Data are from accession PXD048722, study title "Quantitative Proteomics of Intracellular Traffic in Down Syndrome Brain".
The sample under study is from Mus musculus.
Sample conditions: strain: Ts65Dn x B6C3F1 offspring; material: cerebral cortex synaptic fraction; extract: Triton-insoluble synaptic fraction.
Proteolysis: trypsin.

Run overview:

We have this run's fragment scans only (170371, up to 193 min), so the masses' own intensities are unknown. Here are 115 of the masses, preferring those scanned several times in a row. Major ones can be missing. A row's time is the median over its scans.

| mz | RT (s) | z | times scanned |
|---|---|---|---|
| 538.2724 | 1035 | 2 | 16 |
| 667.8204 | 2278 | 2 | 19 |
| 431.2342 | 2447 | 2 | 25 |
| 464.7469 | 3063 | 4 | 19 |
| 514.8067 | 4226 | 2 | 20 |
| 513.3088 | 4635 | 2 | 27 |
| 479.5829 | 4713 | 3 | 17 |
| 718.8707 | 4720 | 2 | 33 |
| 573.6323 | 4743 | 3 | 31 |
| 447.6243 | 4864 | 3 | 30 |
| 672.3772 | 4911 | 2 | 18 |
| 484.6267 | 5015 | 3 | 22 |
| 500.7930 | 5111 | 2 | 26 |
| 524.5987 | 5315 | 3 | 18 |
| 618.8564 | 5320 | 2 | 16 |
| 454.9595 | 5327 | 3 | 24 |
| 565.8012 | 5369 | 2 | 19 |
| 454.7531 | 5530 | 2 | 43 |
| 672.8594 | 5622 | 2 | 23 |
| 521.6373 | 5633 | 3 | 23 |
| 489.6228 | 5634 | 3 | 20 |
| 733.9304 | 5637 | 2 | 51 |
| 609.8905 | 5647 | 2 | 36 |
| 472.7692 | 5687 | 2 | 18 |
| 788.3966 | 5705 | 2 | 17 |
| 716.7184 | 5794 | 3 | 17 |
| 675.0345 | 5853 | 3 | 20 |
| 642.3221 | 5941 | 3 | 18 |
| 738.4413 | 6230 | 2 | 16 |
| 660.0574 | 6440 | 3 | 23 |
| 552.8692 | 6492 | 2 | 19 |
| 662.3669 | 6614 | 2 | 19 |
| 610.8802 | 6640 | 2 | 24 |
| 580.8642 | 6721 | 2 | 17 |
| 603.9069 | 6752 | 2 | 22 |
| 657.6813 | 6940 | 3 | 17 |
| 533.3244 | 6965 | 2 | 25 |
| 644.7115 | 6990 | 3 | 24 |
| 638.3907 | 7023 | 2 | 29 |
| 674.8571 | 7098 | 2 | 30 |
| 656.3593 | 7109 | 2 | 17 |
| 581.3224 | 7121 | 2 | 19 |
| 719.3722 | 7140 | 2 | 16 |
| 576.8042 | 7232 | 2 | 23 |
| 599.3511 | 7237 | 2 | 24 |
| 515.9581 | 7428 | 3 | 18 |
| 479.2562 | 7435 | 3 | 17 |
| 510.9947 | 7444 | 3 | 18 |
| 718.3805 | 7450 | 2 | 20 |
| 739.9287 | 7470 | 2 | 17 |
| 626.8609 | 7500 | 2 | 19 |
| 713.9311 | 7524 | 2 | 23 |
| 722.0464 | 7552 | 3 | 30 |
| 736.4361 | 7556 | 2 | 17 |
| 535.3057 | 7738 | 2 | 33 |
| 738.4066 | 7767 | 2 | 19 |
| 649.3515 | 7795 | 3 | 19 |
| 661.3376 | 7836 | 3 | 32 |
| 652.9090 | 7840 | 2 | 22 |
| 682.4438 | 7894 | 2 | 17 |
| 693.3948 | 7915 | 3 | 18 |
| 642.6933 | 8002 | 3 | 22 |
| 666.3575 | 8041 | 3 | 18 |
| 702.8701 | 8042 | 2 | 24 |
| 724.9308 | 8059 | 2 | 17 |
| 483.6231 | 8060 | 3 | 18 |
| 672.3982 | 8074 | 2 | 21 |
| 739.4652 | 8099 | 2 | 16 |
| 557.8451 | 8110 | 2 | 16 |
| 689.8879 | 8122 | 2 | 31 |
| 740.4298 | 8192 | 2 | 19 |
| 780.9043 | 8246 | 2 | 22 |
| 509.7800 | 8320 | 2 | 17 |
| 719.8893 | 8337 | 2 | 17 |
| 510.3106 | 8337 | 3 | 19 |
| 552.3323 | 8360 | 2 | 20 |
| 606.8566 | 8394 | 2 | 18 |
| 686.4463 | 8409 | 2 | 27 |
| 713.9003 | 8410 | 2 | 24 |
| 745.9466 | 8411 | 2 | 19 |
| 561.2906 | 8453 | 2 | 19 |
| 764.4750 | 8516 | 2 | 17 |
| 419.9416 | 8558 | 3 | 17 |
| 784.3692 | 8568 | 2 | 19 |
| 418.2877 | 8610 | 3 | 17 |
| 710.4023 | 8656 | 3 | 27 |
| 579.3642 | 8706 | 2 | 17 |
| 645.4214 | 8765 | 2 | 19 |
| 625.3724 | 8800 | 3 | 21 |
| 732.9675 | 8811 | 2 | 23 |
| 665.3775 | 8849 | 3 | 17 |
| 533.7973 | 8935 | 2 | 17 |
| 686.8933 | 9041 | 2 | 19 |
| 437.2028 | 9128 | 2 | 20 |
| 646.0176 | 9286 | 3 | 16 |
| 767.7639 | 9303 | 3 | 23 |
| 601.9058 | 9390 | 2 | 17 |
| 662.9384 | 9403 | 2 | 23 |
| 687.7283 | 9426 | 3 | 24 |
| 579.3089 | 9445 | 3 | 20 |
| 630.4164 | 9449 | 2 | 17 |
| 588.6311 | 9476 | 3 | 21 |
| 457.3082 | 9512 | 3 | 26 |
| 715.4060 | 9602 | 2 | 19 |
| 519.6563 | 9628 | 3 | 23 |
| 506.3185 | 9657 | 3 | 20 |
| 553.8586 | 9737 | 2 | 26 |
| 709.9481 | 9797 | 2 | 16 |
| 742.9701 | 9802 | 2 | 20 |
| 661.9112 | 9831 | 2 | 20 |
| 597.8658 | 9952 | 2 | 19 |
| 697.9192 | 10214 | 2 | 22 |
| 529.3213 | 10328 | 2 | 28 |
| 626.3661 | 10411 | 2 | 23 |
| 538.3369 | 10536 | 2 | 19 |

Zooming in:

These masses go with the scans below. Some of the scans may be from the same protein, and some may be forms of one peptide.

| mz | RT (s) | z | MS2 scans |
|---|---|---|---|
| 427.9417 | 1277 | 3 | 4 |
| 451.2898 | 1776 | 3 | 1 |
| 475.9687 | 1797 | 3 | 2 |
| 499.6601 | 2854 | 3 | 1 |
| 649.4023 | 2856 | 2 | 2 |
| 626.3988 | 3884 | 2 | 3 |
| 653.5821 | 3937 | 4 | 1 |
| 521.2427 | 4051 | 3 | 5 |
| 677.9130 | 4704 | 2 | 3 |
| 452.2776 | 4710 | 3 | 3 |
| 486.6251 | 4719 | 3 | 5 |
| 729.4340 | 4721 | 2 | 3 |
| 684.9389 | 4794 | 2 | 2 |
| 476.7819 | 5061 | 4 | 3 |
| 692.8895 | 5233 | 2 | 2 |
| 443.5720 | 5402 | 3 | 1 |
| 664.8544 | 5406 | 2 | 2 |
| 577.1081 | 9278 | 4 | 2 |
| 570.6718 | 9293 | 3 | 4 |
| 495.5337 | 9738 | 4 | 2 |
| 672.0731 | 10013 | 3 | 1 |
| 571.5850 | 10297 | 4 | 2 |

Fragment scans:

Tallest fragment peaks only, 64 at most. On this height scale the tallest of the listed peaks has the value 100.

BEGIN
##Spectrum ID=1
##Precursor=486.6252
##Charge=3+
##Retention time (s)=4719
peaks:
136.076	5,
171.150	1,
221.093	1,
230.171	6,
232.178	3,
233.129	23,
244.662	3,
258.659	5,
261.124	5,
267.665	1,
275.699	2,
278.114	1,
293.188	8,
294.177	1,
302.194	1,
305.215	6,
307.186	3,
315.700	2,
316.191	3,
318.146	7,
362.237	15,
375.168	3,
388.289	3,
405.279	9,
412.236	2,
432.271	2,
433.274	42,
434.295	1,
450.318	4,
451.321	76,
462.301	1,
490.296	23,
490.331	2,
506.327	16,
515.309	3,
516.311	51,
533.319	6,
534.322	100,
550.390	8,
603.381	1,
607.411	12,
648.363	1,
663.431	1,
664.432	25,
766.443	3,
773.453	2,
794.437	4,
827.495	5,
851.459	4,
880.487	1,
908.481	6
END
Fragment matches: 451.321: y1, 550.390: y2, 275.699: y2++, 607.411: y3, 664.432: y4, 827.495: y5, 362.237: b1, 433.274: b2, 534.322: b3, 794.437: b5, 851.459: b6, 908.481: b7, 434.295: y1-NH3, 516.311: b3-H2O, 405.279: a2, 506.327: a3, 766.443: a5, 880.487: a7, 221.093: int. YG, 233.129: int. PY-CO, 261.124: int. PY, 278.114: int. YGG, 318.146: int. PYG, 375.168: int. PYGG, 136.076: imm(Y), 305.215: tag ion
Candidate: [+304.2071]-GATPYGGVK[+304.2071] (prob. 99%)

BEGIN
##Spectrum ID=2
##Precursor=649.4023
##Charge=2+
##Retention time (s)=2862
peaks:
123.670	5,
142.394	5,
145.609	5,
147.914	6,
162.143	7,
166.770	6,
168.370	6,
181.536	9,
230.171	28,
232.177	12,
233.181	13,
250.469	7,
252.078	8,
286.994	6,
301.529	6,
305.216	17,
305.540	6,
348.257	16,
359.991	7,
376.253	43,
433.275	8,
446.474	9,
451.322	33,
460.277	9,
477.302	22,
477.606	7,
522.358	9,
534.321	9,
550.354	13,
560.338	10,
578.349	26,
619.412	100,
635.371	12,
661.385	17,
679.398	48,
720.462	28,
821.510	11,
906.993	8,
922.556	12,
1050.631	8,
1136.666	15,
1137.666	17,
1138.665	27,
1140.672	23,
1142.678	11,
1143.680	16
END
Fragment matches: 451.322: y1, 522.358: y2, 619.412: y3, 720.462: y4, 821.510: y5, 922.556: y6, 376.253: b1, 477.302: b2, 578.349: b3, 679.398: b4, 560.338: b3-H2O, 661.385: b4-H2O, 348.257: a1, 550.354: a3, 305.216: tag ion
Candidate: [+304.2071]-ATTTPAK[+304.2071] (prob. 99%)

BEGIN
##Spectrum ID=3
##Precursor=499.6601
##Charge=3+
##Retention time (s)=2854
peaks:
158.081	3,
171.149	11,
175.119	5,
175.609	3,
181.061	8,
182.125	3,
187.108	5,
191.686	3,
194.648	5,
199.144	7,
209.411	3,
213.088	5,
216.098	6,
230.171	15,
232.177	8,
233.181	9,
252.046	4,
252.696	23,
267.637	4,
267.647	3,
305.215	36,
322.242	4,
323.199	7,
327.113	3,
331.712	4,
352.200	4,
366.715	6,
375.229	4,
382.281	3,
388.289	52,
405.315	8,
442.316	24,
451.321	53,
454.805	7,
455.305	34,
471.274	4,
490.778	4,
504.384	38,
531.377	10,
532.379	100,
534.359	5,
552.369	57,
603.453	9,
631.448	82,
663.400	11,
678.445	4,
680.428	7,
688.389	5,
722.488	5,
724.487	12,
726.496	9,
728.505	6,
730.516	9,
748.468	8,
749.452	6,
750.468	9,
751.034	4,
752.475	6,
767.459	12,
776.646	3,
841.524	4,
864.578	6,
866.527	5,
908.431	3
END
Fragment matches: 451.321: y1, 552.369: y2, 680.428: y3, 767.459: y4, 866.527: y5, 532.379: b2, 631.448: b3, 730.516: b4, 534.359: y2-H2O, 663.400: y3-NH3, 331.712: y3-H2O++, 749.452: y4-H2O, 375.229: y4-H2O++, 405.315: a1, 504.384: a2, 603.453: a3, 171.149: int. VV-CO, 187.108: int. VS, 199.144: int. VV, 216.098: int. SQ, 305.215: tag ion
Candidate: K[+304.2071]VVVSQTK[+304.2071] (prob. 90%)

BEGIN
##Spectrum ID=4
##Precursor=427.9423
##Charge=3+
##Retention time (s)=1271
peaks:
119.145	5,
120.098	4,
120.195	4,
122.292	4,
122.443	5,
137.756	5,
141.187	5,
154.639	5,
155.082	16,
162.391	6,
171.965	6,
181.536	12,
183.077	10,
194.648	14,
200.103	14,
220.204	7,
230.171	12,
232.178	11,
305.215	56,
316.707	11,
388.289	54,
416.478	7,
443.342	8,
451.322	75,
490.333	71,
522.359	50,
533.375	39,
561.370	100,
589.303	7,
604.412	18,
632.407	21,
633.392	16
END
Fragment matches: 451.322: y1, 522.359: y2, 490.333: b2, 561.370: b3, 632.407: b4, 316.707: b4++, 633.392: y3-NH3, 533.375: a3, 604.412: a4, 200.103: int. AQ, 305.215: tag ion
Candidate: K[+304.2071]GAAQAK[+304.2071] (prob. 85%); else something unlisted (prob. 15%)

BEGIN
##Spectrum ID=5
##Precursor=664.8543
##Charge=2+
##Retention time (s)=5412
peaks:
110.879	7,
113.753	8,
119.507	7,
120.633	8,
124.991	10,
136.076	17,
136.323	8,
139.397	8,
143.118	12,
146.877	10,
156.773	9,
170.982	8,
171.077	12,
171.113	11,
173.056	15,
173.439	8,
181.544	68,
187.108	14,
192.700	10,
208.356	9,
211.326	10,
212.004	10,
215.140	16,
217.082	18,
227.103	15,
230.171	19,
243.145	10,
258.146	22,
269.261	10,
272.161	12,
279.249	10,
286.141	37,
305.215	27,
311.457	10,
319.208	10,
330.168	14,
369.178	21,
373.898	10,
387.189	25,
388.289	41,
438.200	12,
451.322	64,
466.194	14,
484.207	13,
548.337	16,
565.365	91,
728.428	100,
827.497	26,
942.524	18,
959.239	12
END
Fragment matches: 451.322: y1, 565.365: y2, 728.428: y3, 827.497: y4, 942.524: y5, 173.056: b2, 286.141: b3, 387.189: b4, 548.337: y2-NH3, 369.178: b4-H2O, 484.207: b5-H2O, 258.146: a3, 143.118: int. GL-CO, 171.113: int. GL, 215.140: int. LT, 217.082: int. TD, 272.161: int. GLT, 330.168: int. LTD, 136.076: imm(Y), 305.215: tag ion
Candidate: DGLTDVYNK[+304.2071] (prob. 99%)

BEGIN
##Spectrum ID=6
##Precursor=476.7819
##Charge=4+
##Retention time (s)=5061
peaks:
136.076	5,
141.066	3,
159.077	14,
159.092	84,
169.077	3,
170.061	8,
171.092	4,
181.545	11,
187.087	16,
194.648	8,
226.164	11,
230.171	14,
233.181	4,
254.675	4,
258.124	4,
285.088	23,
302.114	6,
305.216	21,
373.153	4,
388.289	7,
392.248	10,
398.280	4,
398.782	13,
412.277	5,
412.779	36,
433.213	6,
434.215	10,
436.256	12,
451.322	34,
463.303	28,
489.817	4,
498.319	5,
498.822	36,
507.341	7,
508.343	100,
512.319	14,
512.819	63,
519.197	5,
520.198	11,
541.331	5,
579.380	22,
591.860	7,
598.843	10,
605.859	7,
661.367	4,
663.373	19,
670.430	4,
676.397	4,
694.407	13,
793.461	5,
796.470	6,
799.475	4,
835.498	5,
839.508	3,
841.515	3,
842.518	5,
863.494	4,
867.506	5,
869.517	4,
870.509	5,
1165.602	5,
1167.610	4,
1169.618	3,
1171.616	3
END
Fragment matches: 451.322: y1, 226.164: y1++, 508.343: y2, 254.675: y2++, 579.380: y3, 694.407: y4, 392.248: b1, 412.779: b2++, 512.819: b4++, 605.859: b5++, 663.373: b6++, 676.397: y4-H2O, 258.124: int. AW, 302.114: int. WD, 373.153: int. AWD, 159.092: imm(W), 305.216: tag ion
Candidate: [+304.2071]-SK[+304.2071]EAWDAGK[+304.2071] (prob. 99%)

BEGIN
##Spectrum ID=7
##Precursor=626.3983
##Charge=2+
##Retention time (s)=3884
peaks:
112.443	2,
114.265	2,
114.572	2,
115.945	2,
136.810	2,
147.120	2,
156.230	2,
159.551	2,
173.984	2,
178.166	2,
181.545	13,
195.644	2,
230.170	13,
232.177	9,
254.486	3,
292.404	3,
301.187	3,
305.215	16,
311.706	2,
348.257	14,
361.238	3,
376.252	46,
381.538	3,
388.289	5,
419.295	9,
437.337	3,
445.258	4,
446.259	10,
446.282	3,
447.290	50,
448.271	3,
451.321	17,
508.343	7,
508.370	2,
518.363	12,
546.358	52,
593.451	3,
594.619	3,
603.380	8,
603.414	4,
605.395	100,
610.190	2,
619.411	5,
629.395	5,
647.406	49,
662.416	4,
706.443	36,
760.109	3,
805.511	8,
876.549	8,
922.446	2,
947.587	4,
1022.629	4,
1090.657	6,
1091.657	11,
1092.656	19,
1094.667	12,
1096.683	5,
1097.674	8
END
Fragment matches: 451.321: y1, 508.343: y2, 605.395: y3, 706.443: y4, 805.511: y5, 876.549: y6, 376.252: b1, 447.290: b2, 546.358: b3, 647.406: b4, 629.395: b4-H2O, 348.257: a1, 419.295: a2, 518.363: a3, 619.411: a4, 305.215: tag ion
Candidate: [+304.2071]-AAVTPGK[+304.2071] (prob. 95%)

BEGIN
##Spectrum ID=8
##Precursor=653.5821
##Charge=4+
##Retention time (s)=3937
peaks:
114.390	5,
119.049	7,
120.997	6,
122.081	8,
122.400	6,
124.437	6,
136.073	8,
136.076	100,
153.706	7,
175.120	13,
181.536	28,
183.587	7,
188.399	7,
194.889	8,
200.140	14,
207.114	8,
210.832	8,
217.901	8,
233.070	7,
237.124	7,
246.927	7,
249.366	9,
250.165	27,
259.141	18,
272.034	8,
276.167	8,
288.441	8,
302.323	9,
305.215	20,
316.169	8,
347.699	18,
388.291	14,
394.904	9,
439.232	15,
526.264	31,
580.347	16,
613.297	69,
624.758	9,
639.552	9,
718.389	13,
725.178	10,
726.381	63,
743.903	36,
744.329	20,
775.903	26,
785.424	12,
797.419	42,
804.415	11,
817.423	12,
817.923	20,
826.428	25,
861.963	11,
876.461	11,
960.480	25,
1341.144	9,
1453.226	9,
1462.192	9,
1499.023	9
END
Fragment matches: 175.120: y1, 276.167: y2, 439.232: y3, 526.264: y4, 613.297: y5, 726.381: y6, 797.419: y7, 960.480: y8, 580.347: b2, 347.699: b3++, 718.389: b9++, 775.903: b10++, 826.428: b11++, 259.141: y2-NH3, 817.423: b11-H2O++, 136.076: imm(Y), 305.215: tag ion, 817.923: b11-H2O++ isotope
Candidate: K[+304.2071]M[+15.9949]NISRQEQDTYALSSYTR (prob. 90%); else [+304.2071]-KM[+15.9949]NISRQEQDTYALSSYTR (prob. 5%)
The peaks do not settle the modification site.

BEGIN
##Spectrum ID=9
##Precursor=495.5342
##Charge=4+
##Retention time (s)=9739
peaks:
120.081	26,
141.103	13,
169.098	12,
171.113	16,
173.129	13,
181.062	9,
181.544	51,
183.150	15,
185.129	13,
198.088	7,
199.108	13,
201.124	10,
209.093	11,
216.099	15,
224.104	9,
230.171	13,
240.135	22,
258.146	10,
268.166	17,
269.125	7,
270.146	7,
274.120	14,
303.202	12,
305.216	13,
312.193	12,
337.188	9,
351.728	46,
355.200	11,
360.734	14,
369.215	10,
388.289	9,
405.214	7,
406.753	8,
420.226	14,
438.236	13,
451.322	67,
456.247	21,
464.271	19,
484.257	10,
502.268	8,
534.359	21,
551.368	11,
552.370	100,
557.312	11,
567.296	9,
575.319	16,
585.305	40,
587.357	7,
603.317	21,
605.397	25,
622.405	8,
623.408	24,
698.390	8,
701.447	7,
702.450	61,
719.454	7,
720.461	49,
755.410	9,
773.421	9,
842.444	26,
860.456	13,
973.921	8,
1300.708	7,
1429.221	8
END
Fragment matches: 451.322: y1, 552.370: y2, 623.408: y3, 720.461: y4, 360.734: y4++, 199.108: b2, 312.193: b3, 369.215: b4, 456.247: b5, 603.317: b6, 773.421: b8, 860.456: b9, 534.359: y2-H2O, 605.397: y3-H2O, 303.202: y3-H2O++, 702.450: y4-H2O, 351.728: y4-H2O++, 438.236: b5-H2O, 585.305: b6-H2O, 698.390: b7-H2O, 755.410: b8-H2O, 842.444: b9-H2O, 171.113: a2, 575.319: a6, 141.103: int. PA-CO, 169.098: int. PA, 173.129: int. SL-CO, 185.129: int. LA, 198.088: int. SQ-H2O, 201.124: int. SL, 216.099: int. SQ, 240.135: int. IGS-H2O, 258.146: int. IGS, 268.166: int. PIG, 270.146: int. PAT, 355.200: int. PIGS, 405.214: int. IGSF, 502.268: int. PIGSF, 120.081: imm(F), 305.216: tag ion
Candidate: TPIGSFLGSLASQPATK[+304.2071] (prob. 99%)

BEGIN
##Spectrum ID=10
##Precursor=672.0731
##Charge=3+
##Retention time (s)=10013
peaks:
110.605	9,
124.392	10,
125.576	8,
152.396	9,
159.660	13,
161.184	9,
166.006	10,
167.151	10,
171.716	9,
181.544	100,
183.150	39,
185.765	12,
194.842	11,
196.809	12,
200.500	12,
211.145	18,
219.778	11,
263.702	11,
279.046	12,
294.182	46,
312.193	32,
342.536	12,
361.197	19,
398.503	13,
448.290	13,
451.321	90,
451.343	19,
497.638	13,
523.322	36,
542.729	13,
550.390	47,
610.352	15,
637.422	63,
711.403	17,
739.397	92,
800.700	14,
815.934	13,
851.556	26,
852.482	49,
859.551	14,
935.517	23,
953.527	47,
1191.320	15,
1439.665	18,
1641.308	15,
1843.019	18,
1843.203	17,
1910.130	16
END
Fragment matches: 451.321: y1, 550.390: y2, 637.422: y3, 851.556: y5, 523.322: b2, 610.352: b3, 739.397: b4, 852.482: b5, 953.527: b6, 935.517: b6-H2O, 711.403: a4, 183.150: int. PI-CO, 211.145: int. PI, 294.182: int. ITP-H2O, 312.193: int. ITP
Candidate: [+304.2071]-FASEITPITISVK[+304.2071] (prob. 99%)

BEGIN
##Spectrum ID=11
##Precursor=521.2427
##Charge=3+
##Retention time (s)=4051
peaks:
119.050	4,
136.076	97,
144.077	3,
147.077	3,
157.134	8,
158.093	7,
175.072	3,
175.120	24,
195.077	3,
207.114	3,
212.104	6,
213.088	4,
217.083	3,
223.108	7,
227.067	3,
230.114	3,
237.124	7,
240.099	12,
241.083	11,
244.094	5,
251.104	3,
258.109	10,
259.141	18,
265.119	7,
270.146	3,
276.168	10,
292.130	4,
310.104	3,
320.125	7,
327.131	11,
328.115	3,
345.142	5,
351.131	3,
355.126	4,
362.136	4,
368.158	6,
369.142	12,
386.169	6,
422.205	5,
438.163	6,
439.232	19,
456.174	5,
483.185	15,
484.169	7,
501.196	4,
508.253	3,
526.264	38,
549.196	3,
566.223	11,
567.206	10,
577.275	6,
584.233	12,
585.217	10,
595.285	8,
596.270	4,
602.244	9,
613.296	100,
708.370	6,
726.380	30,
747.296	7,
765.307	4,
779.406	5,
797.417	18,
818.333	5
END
Relative to scan 8, the neutral mass is about 1049.59 Da lighter. Recurring here: scan 8's y1, y2, y3, y4, y5, y6 and y7.
Fragment matches: 175.120: y1, 276.168: y2, 439.232: y3, 526.264: y4, 613.296: y5, 726.380: y6, 797.417: y7, 258.109: b2, 386.169: b3, 501.196: b4, 602.244: b5, 765.307: b6, 158.093: y1-NH3, 259.141: y2-NH3, 422.205: y3-NH3, 508.253: y4-H2O, 595.285: y5-H2O, 596.270: y5-NH3, 708.370: y6-H2O, 779.406: y7-H2O, 240.099: b2-H2O, 241.083: b2-NH3, 368.158: b3-H2O, 369.142: b3-NH3, 483.185: b4-H2O, 484.169: b4-NH3, 584.233: b5-H2O, 585.217: b5-NH3, 747.296: b6-H2O, 818.333: b7-H2O, 230.114: a2, 147.077: int. SS-CO, 175.072: int. SS, 217.083: int. DT, 223.108: int. SY-CO, 237.124: int. TY-CO, 244.094: int. QD, 251.104: int. SY, 265.119: int. TY, 327.131: int. QDT-H2O, 345.142: int. QDT, 136.076: imm(Y)
Candidate: QEQDTYALSSYTR (prob. 99%)

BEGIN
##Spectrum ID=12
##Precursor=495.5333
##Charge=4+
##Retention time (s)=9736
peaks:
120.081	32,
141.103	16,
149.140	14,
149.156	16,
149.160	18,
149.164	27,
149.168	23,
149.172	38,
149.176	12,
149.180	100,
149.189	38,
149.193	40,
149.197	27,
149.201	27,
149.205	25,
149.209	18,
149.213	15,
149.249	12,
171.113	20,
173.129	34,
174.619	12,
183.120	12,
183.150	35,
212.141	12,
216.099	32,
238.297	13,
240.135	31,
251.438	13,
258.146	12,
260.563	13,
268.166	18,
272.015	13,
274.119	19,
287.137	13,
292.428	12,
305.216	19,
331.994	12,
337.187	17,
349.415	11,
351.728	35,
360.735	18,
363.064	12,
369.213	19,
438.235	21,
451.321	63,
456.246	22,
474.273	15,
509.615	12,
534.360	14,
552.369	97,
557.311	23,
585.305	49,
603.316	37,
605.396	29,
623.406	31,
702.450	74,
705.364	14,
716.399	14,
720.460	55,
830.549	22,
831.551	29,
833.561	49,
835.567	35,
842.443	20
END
The same precursor as scan 9 and at about the same time. Recurring here: scan 9's b4, b5, b6, y1, y2, y3, y4 and y4++.
Fragment matches: 451.321: y1, 552.369: y2, 623.406: y3, 720.460: y4, 360.735: y4++, 369.213: b4, 456.246: b5, 603.316: b6, 716.399: b7, 534.360: y2-H2O, 605.396: y3-H2O, 702.450: y4-H2O, 351.728: y4-H2O++, 438.235: b5-H2O, 585.305: b6-H2O, 842.443: b9-H2O, 171.113: a2, 240.135: int. IGS-H2O, 258.146: int. IGS, 268.166: int. PIG, 287.137: int. ASQ, 120.081: imm(F), 305.216: tag ion
Candidate: TPIGSFLGSLASQPATK[+304.2071] (prob. 99%)

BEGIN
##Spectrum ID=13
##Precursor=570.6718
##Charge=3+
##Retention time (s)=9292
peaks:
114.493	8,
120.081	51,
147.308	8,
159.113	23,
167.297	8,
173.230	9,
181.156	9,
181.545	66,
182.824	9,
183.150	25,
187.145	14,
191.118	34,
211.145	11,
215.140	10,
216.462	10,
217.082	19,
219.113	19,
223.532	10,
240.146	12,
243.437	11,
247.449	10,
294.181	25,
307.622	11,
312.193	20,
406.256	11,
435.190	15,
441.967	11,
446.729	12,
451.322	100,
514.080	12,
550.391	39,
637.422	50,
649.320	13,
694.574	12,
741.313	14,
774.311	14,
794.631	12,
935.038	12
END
Compared with scan 10, this peptide measures about 304.20 Da lighter. Recurring here: that scan's y1, y2 and y3. Shifted by that mass: scan 10's b2 to 219.113, b4 to 435.190, b6 to 649.320.
Fragment matches: 451.322: y1, 550.391: y2, 637.422: y3, 219.113: b2, 435.190: b4, 649.320: b6, 191.118: a2, 183.150: int. PI-CO, 187.145: int. IT-CO, 211.145: int. PI, 215.140: int. IT, 217.082: int. SE, 294.181: int. ITP-H2O, 312.193: int. ITP, 120.081: imm(F)
Candidate: FASEITPITISVK[+304.2071] (prob. 99%)

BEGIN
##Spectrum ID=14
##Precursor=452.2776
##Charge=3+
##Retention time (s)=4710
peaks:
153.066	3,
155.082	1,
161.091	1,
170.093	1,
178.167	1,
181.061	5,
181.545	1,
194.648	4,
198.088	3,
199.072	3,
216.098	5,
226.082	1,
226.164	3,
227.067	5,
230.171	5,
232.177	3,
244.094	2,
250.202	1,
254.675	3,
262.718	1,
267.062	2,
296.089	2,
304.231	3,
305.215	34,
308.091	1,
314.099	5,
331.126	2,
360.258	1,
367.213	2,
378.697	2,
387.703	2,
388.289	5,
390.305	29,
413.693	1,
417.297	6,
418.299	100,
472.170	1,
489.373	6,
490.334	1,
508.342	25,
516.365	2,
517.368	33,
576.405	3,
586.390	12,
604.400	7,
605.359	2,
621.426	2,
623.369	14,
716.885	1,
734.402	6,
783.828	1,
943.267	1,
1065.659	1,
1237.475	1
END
Fragment matches: 226.164: y1++, 508.342: y2, 254.675: y2++, 623.369: y3, 418.299: b1, 517.368: b2, 604.400: b3, 490.334: y2-H2O, 605.359: y3-H2O, 734.402: y4-NH3, 367.213: y4-H2O++, 586.390: b3-H2O, 390.305: a1, 489.373: a2, 576.405: a3, 198.088: int. SQ-H2O, 216.098: int. SQ, 244.094: int. QD, 331.126: int. SQD, 305.215: tag ion
Candidate: [+304.2071]-LVSQDGK[+304.2071] (prob. 95%)

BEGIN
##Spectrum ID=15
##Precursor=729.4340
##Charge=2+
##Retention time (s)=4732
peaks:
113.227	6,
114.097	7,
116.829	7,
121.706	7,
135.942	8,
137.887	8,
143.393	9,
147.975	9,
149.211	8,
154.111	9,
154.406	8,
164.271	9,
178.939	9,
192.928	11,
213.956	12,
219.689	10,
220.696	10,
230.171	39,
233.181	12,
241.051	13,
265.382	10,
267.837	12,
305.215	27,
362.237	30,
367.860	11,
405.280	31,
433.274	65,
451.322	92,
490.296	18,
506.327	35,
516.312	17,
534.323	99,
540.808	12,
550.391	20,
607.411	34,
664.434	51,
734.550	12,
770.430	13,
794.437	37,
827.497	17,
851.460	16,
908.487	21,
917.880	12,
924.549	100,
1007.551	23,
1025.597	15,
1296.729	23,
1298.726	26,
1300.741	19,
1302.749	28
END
The same neutral mass as scan 1, in a different charge state and at about the same time. Recurring here: scan 1's b5, b6, b7, y1, y2, y3, y4 and y5.
Fragment matches: 451.322: y1, 550.391: y2, 607.411: y3, 664.434: y4, 827.497: y5, 924.549: y6, 1025.597: y7, 362.237: b1, 433.274: b2, 534.323: b3, 794.437: b5, 851.460: b6, 908.487: b7, 1007.551: b8, 516.312: b3-H2O, 405.280: a2, 506.327: a3, 305.215: tag ion
Candidate: [+304.2071]-GATPYGGVK[+304.2071] (prob. 99%)

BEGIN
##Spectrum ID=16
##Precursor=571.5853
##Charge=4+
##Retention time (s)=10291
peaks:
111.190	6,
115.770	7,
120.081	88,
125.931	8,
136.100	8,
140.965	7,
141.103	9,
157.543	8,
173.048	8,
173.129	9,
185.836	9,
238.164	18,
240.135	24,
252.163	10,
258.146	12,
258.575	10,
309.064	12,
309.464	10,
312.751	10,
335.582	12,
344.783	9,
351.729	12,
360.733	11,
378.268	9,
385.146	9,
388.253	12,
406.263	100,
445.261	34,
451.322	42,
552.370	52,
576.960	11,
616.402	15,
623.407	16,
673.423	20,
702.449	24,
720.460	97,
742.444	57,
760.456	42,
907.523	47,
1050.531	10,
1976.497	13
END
Against scan 9, this peptide measures about 304.20 Da heavier. The peaks in common include that scan's y1, y2, y3, y4 and y4++. Shifted by that mass: scan 9's b3 to 616.402, b4 to 673.423, b5 to 760.456, b6 to 907.523.
Fragment matches: 451.322: y1, 552.370: y2, 623.407: y3, 720.460: y4, 360.733: y4++, 406.263: b1, 616.402: b3, 673.423: b4, 760.456: b5, 907.523: b6, 702.449: y4-H2O, 351.729: y4-H2O++, 742.444: b5-H2O, 378.268: a1, 240.135: int. IGS-H2O, 258.146: int. IGS, 120.081: imm(F)
Candidate: [+304.2071]-TPIGSFLGSLASQPATK[+304.2071] (prob. 99%)

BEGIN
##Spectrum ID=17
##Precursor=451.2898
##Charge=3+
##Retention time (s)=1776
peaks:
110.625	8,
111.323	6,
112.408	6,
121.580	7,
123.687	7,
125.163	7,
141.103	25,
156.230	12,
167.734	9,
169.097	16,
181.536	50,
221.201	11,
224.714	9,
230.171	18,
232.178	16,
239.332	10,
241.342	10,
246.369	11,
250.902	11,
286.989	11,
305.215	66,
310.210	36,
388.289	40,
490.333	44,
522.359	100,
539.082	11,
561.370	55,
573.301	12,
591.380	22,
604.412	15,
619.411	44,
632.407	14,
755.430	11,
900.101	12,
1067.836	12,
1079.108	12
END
Fragment matches: 522.359: y2, 619.411: y3, 310.210: y3++, 490.333: b2, 561.370: b3, 632.407: b4, 604.412: a4, 305.215: tag ion
Candidate: K[+304.2071]GAATPAK[+304.2071] (prob. 75%); else something unlisted (prob. 25%)

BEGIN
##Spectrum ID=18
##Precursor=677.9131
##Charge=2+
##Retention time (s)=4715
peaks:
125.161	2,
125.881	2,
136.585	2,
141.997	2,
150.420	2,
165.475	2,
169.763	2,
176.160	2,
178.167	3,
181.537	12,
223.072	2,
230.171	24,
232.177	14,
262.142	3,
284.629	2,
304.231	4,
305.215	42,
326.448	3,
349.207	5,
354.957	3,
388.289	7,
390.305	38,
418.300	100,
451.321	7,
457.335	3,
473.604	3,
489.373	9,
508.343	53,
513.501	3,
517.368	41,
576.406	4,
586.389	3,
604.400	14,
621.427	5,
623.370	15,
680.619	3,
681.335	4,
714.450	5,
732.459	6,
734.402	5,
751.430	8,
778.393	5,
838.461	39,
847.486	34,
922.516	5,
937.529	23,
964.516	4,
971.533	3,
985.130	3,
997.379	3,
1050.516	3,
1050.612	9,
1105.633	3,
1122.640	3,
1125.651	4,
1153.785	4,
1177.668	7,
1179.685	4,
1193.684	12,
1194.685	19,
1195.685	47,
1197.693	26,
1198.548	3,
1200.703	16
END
The same neutral mass as scan 14, in a different charge state and at about the same time. Recurring here: that scan's b1, b2, b3, y2 and y3.
Fragment matches: 451.321: y1, 508.343: y2, 623.370: y3, 751.430: y4, 838.461: y5, 937.529: y6, 418.300: b1, 517.368: b2, 604.400: b3, 732.459: b4, 847.486: b5, 734.402: y4-NH3, 586.389: b3-H2O, 714.450: b4-H2O, 390.305: a1, 489.373: a2, 576.406: a3, 305.215: tag ion
Candidate: [+304.2071]-LVSQDGK[+304.2071] (prob. 99%)

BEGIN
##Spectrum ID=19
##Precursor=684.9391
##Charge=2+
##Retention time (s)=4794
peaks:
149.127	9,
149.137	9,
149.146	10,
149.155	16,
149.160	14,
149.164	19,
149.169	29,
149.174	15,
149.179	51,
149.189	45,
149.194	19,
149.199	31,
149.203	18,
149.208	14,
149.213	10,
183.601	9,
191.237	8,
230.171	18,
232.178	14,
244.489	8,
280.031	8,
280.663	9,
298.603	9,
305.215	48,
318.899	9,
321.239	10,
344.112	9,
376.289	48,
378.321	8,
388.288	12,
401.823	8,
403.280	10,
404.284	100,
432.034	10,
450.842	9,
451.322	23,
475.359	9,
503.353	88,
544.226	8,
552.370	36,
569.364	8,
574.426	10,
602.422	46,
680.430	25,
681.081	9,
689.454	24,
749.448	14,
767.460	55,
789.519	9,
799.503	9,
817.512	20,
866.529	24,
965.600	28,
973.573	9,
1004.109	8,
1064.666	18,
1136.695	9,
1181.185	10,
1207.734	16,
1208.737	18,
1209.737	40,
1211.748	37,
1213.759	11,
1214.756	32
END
Relative to scan 3, the neutral mass is about 128.09 Da lighter. Recurring here: that scan's y1, y2, y3, y4 and y5. Moved by the same mass: that scan's b2 to 404.284 (b1 here), b3 to 503.353 (b2 here), b4 to 602.422 (b3 here).
Fragment matches: 451.322: y1, 552.370: y2, 680.430: y3, 767.460: y4, 866.529: y5, 965.600: y6, 404.284: b1, 503.353: b2, 602.422: b3, 689.454: b4, 817.512: b5, 749.448: y4-H2O, 799.503: b5-H2O, 376.289: a1, 475.359: a2, 574.426: a3, 789.519: a5, 305.215: tag ion
Candidate: [+304.2071]-VVVSQTK[+304.2071] (prob. 99%)

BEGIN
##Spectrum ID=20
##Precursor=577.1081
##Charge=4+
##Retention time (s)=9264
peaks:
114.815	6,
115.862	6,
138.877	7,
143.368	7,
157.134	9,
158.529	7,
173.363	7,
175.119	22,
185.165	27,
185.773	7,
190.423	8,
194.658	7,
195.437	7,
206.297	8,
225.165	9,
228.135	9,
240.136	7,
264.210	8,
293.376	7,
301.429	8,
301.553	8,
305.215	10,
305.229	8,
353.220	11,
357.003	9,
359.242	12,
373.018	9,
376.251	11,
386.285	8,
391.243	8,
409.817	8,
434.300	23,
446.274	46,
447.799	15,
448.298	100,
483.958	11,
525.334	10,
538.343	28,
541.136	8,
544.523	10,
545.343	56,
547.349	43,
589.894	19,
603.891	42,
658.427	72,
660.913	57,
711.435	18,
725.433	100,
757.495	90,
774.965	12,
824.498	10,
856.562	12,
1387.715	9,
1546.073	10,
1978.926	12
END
Fragment matches: 175.119: y1, 359.242: y3, 446.274: y4, 545.343: y5, 658.427: y6, 757.495: y7, 856.562: y8, 376.251: b1, 448.298: b3++, 547.349: b5++, 603.891: b6++, 660.913: b7++, 725.433: b8++, 774.965: b9++, 824.498: b10++, 538.343: b5-H2O++, 228.135: int. LN, 305.215: tag ion
Candidate: [+304.2071]-ASK[+304.2071]PTLNEVVIVSAIR (prob. 99%)

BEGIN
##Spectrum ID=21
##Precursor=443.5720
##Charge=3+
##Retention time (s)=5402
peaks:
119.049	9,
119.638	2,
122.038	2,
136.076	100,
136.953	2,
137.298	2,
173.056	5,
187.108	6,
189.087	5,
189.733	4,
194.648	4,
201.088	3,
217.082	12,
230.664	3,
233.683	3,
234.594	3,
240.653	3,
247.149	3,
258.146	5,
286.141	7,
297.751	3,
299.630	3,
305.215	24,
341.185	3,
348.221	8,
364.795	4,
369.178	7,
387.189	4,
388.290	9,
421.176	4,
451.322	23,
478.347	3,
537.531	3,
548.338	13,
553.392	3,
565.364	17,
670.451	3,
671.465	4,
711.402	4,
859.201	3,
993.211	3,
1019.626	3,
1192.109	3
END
The same neutral mass as scan 5, at another charge and at about the same time. Recurring here: scan 5's b2, b3, b4, y1 and y2.
Fragment matches: 451.322: y1, 565.364: y2, 173.056: b2, 286.141: b3, 387.189: b4, 548.338: y2-NH3, 711.402: y3-NH3, 369.178: b4-H2O, 258.146: a3, 189.087: int. TD-CO, 217.082: int. TD, 136.076: imm(Y), 305.215: tag ion
Candidate: DGLTDVYNK[+304.2071] (prob. 99%)

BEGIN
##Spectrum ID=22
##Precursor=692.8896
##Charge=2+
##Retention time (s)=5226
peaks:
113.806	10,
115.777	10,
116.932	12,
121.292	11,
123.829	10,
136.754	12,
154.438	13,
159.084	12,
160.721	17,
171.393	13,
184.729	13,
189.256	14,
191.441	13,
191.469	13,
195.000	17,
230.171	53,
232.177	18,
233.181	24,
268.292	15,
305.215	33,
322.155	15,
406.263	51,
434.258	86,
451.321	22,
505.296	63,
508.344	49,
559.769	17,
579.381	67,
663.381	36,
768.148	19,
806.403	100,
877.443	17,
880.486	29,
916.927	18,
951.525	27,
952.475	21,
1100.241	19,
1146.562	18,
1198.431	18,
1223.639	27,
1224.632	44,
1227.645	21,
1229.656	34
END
Against scan 6, this peptide measures about 519.33 Da lighter. Recurring here: that scan's y1, y2 and y3.
Fragment matches: 451.321: y1, 508.344: y2, 579.381: y3, 880.486: y5, 951.525: y6, 434.258: b1, 505.296: b2, 806.403: b4, 877.443: b5, 406.263: a1, 663.381: a3, 305.215: tag ion
Candidate: [+304.2071]-EAWDAGK[+304.2071] (prob. 99%)

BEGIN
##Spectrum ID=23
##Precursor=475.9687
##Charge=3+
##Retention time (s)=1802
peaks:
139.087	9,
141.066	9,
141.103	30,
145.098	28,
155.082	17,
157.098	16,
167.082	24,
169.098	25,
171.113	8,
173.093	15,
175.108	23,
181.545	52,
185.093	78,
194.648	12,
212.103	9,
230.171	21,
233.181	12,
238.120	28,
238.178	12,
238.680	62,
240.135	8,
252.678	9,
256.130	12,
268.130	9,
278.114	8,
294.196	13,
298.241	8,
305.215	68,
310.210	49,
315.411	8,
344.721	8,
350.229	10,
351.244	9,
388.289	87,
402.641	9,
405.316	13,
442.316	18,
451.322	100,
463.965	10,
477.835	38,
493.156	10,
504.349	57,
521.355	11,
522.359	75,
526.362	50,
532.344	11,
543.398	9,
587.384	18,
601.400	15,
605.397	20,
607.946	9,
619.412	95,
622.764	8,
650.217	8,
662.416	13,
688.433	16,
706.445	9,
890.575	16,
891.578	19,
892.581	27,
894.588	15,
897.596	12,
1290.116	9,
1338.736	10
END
Compared with scan 2, this peptide measures about 128.09 Da heavier. The peaks in common include that scan's y1, y2 and y3. Moved by the same mass: scan 2's b1 to 504.349 (b2 here), b2 to 605.397 (b3 here), b3 to 706.445 (b4 here).
Fragment matches: 451.322: y1, 522.359: y2, 619.412: y3, 310.210: y3++, 504.349: b2, 252.678: b2++, 605.397: b3, 706.445: b4, 601.400: y3-H2O, 587.384: b3-H2O, 294.196: b3-H2O++, 688.433: b4-H2O, 344.721: b4-H2O++, 405.316: a1, 305.215: tag ion
Candidate: K[+304.2071]ATTTPAK[+304.2071] (prob. 90%)

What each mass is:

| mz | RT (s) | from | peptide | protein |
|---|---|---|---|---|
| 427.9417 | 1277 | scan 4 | K[+304.2071]GAAQAK[+304.2071] | Ncl |
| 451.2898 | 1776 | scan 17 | K[+304.2071]GAATPAK[+304.2071] (uncertain) | Ncl, if the peptide is right |
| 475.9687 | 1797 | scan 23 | K[+304.2071]ATTTPAK[+304.2071] | Ncl |
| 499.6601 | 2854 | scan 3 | K[+304.2071]VVVSQTK[+304.2071] | Ncl |
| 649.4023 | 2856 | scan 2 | [+304.2071]-ATTTPAK[+304.2071] | Ncl |
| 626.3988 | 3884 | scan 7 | [+304.2071]-AAVTPGK[+304.2071] | Ncl |
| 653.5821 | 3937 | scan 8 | K[+304.2071]M[+15.9949]NISRQEQDTYALSSYTR (site uncertain) | Acat1 |
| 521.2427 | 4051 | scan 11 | QEQDTYALSSYTR | Acat1 |
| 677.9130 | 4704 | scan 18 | [+304.2071]-LVSQDGK[+304.2071] | Ncl |
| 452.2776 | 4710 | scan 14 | [+304.2071]-LVSQDGK[+304.2071] | Ncl |
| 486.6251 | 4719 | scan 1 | [+304.2071]-GATPYGGVK[+304.2071] | Acat1 |
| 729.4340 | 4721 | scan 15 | [+304.2071]-GATPYGGVK[+304.2071] | Acat1 |
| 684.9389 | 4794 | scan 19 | [+304.2071]-VVVSQTK[+304.2071] | Ncl |
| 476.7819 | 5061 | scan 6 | [+304.2071]-SK[+304.2071]EAWDAGK[+304.2071] | Acat1 |
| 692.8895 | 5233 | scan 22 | [+304.2071]-EAWDAGK[+304.2071] | Acat1 |
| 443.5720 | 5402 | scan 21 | DGLTDVYNK[+304.2071] | Acat1 |
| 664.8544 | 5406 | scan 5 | DGLTDVYNK[+304.2071] | Acat1 |
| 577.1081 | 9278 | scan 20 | [+304.2071]-ASK[+304.2071]PTLNEVVIVSAIR | Acat1 |
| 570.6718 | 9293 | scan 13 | FASEITPITISVK[+304.2071] | Acat1 |
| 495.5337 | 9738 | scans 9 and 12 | TPIGSFLGSLASQPATK[+304.2071] | Acat1 |
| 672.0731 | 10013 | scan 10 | [+304.2071]-FASEITPITISVK[+304.2071] | Acat1 |
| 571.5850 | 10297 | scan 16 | [+304.2071]-TPIGSFLGSLASQPATK[+304.2071] | Acat1 |

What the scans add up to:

- Scans 1, 5, 6, 8, 9, 10, 11, 12, 13, 15, 16, 20, 21 and 22: 9 peptides of Acetyl-CoA acetyltransferase, mitochondrial (Acat1, Q8QZT1). These scans cover residues 31-63, 163-171, 179-187 and 200-240 of its 424 residues.
- Scans 2, 3, 4, 7, 14, 18, 19 and 23: 7 peptides of Nucleolin (Ncl, P09405). These scans cover residues 55-70, 81-87, 110-116 and 423-429 of its 707 residues. Scan 17 may belong here too.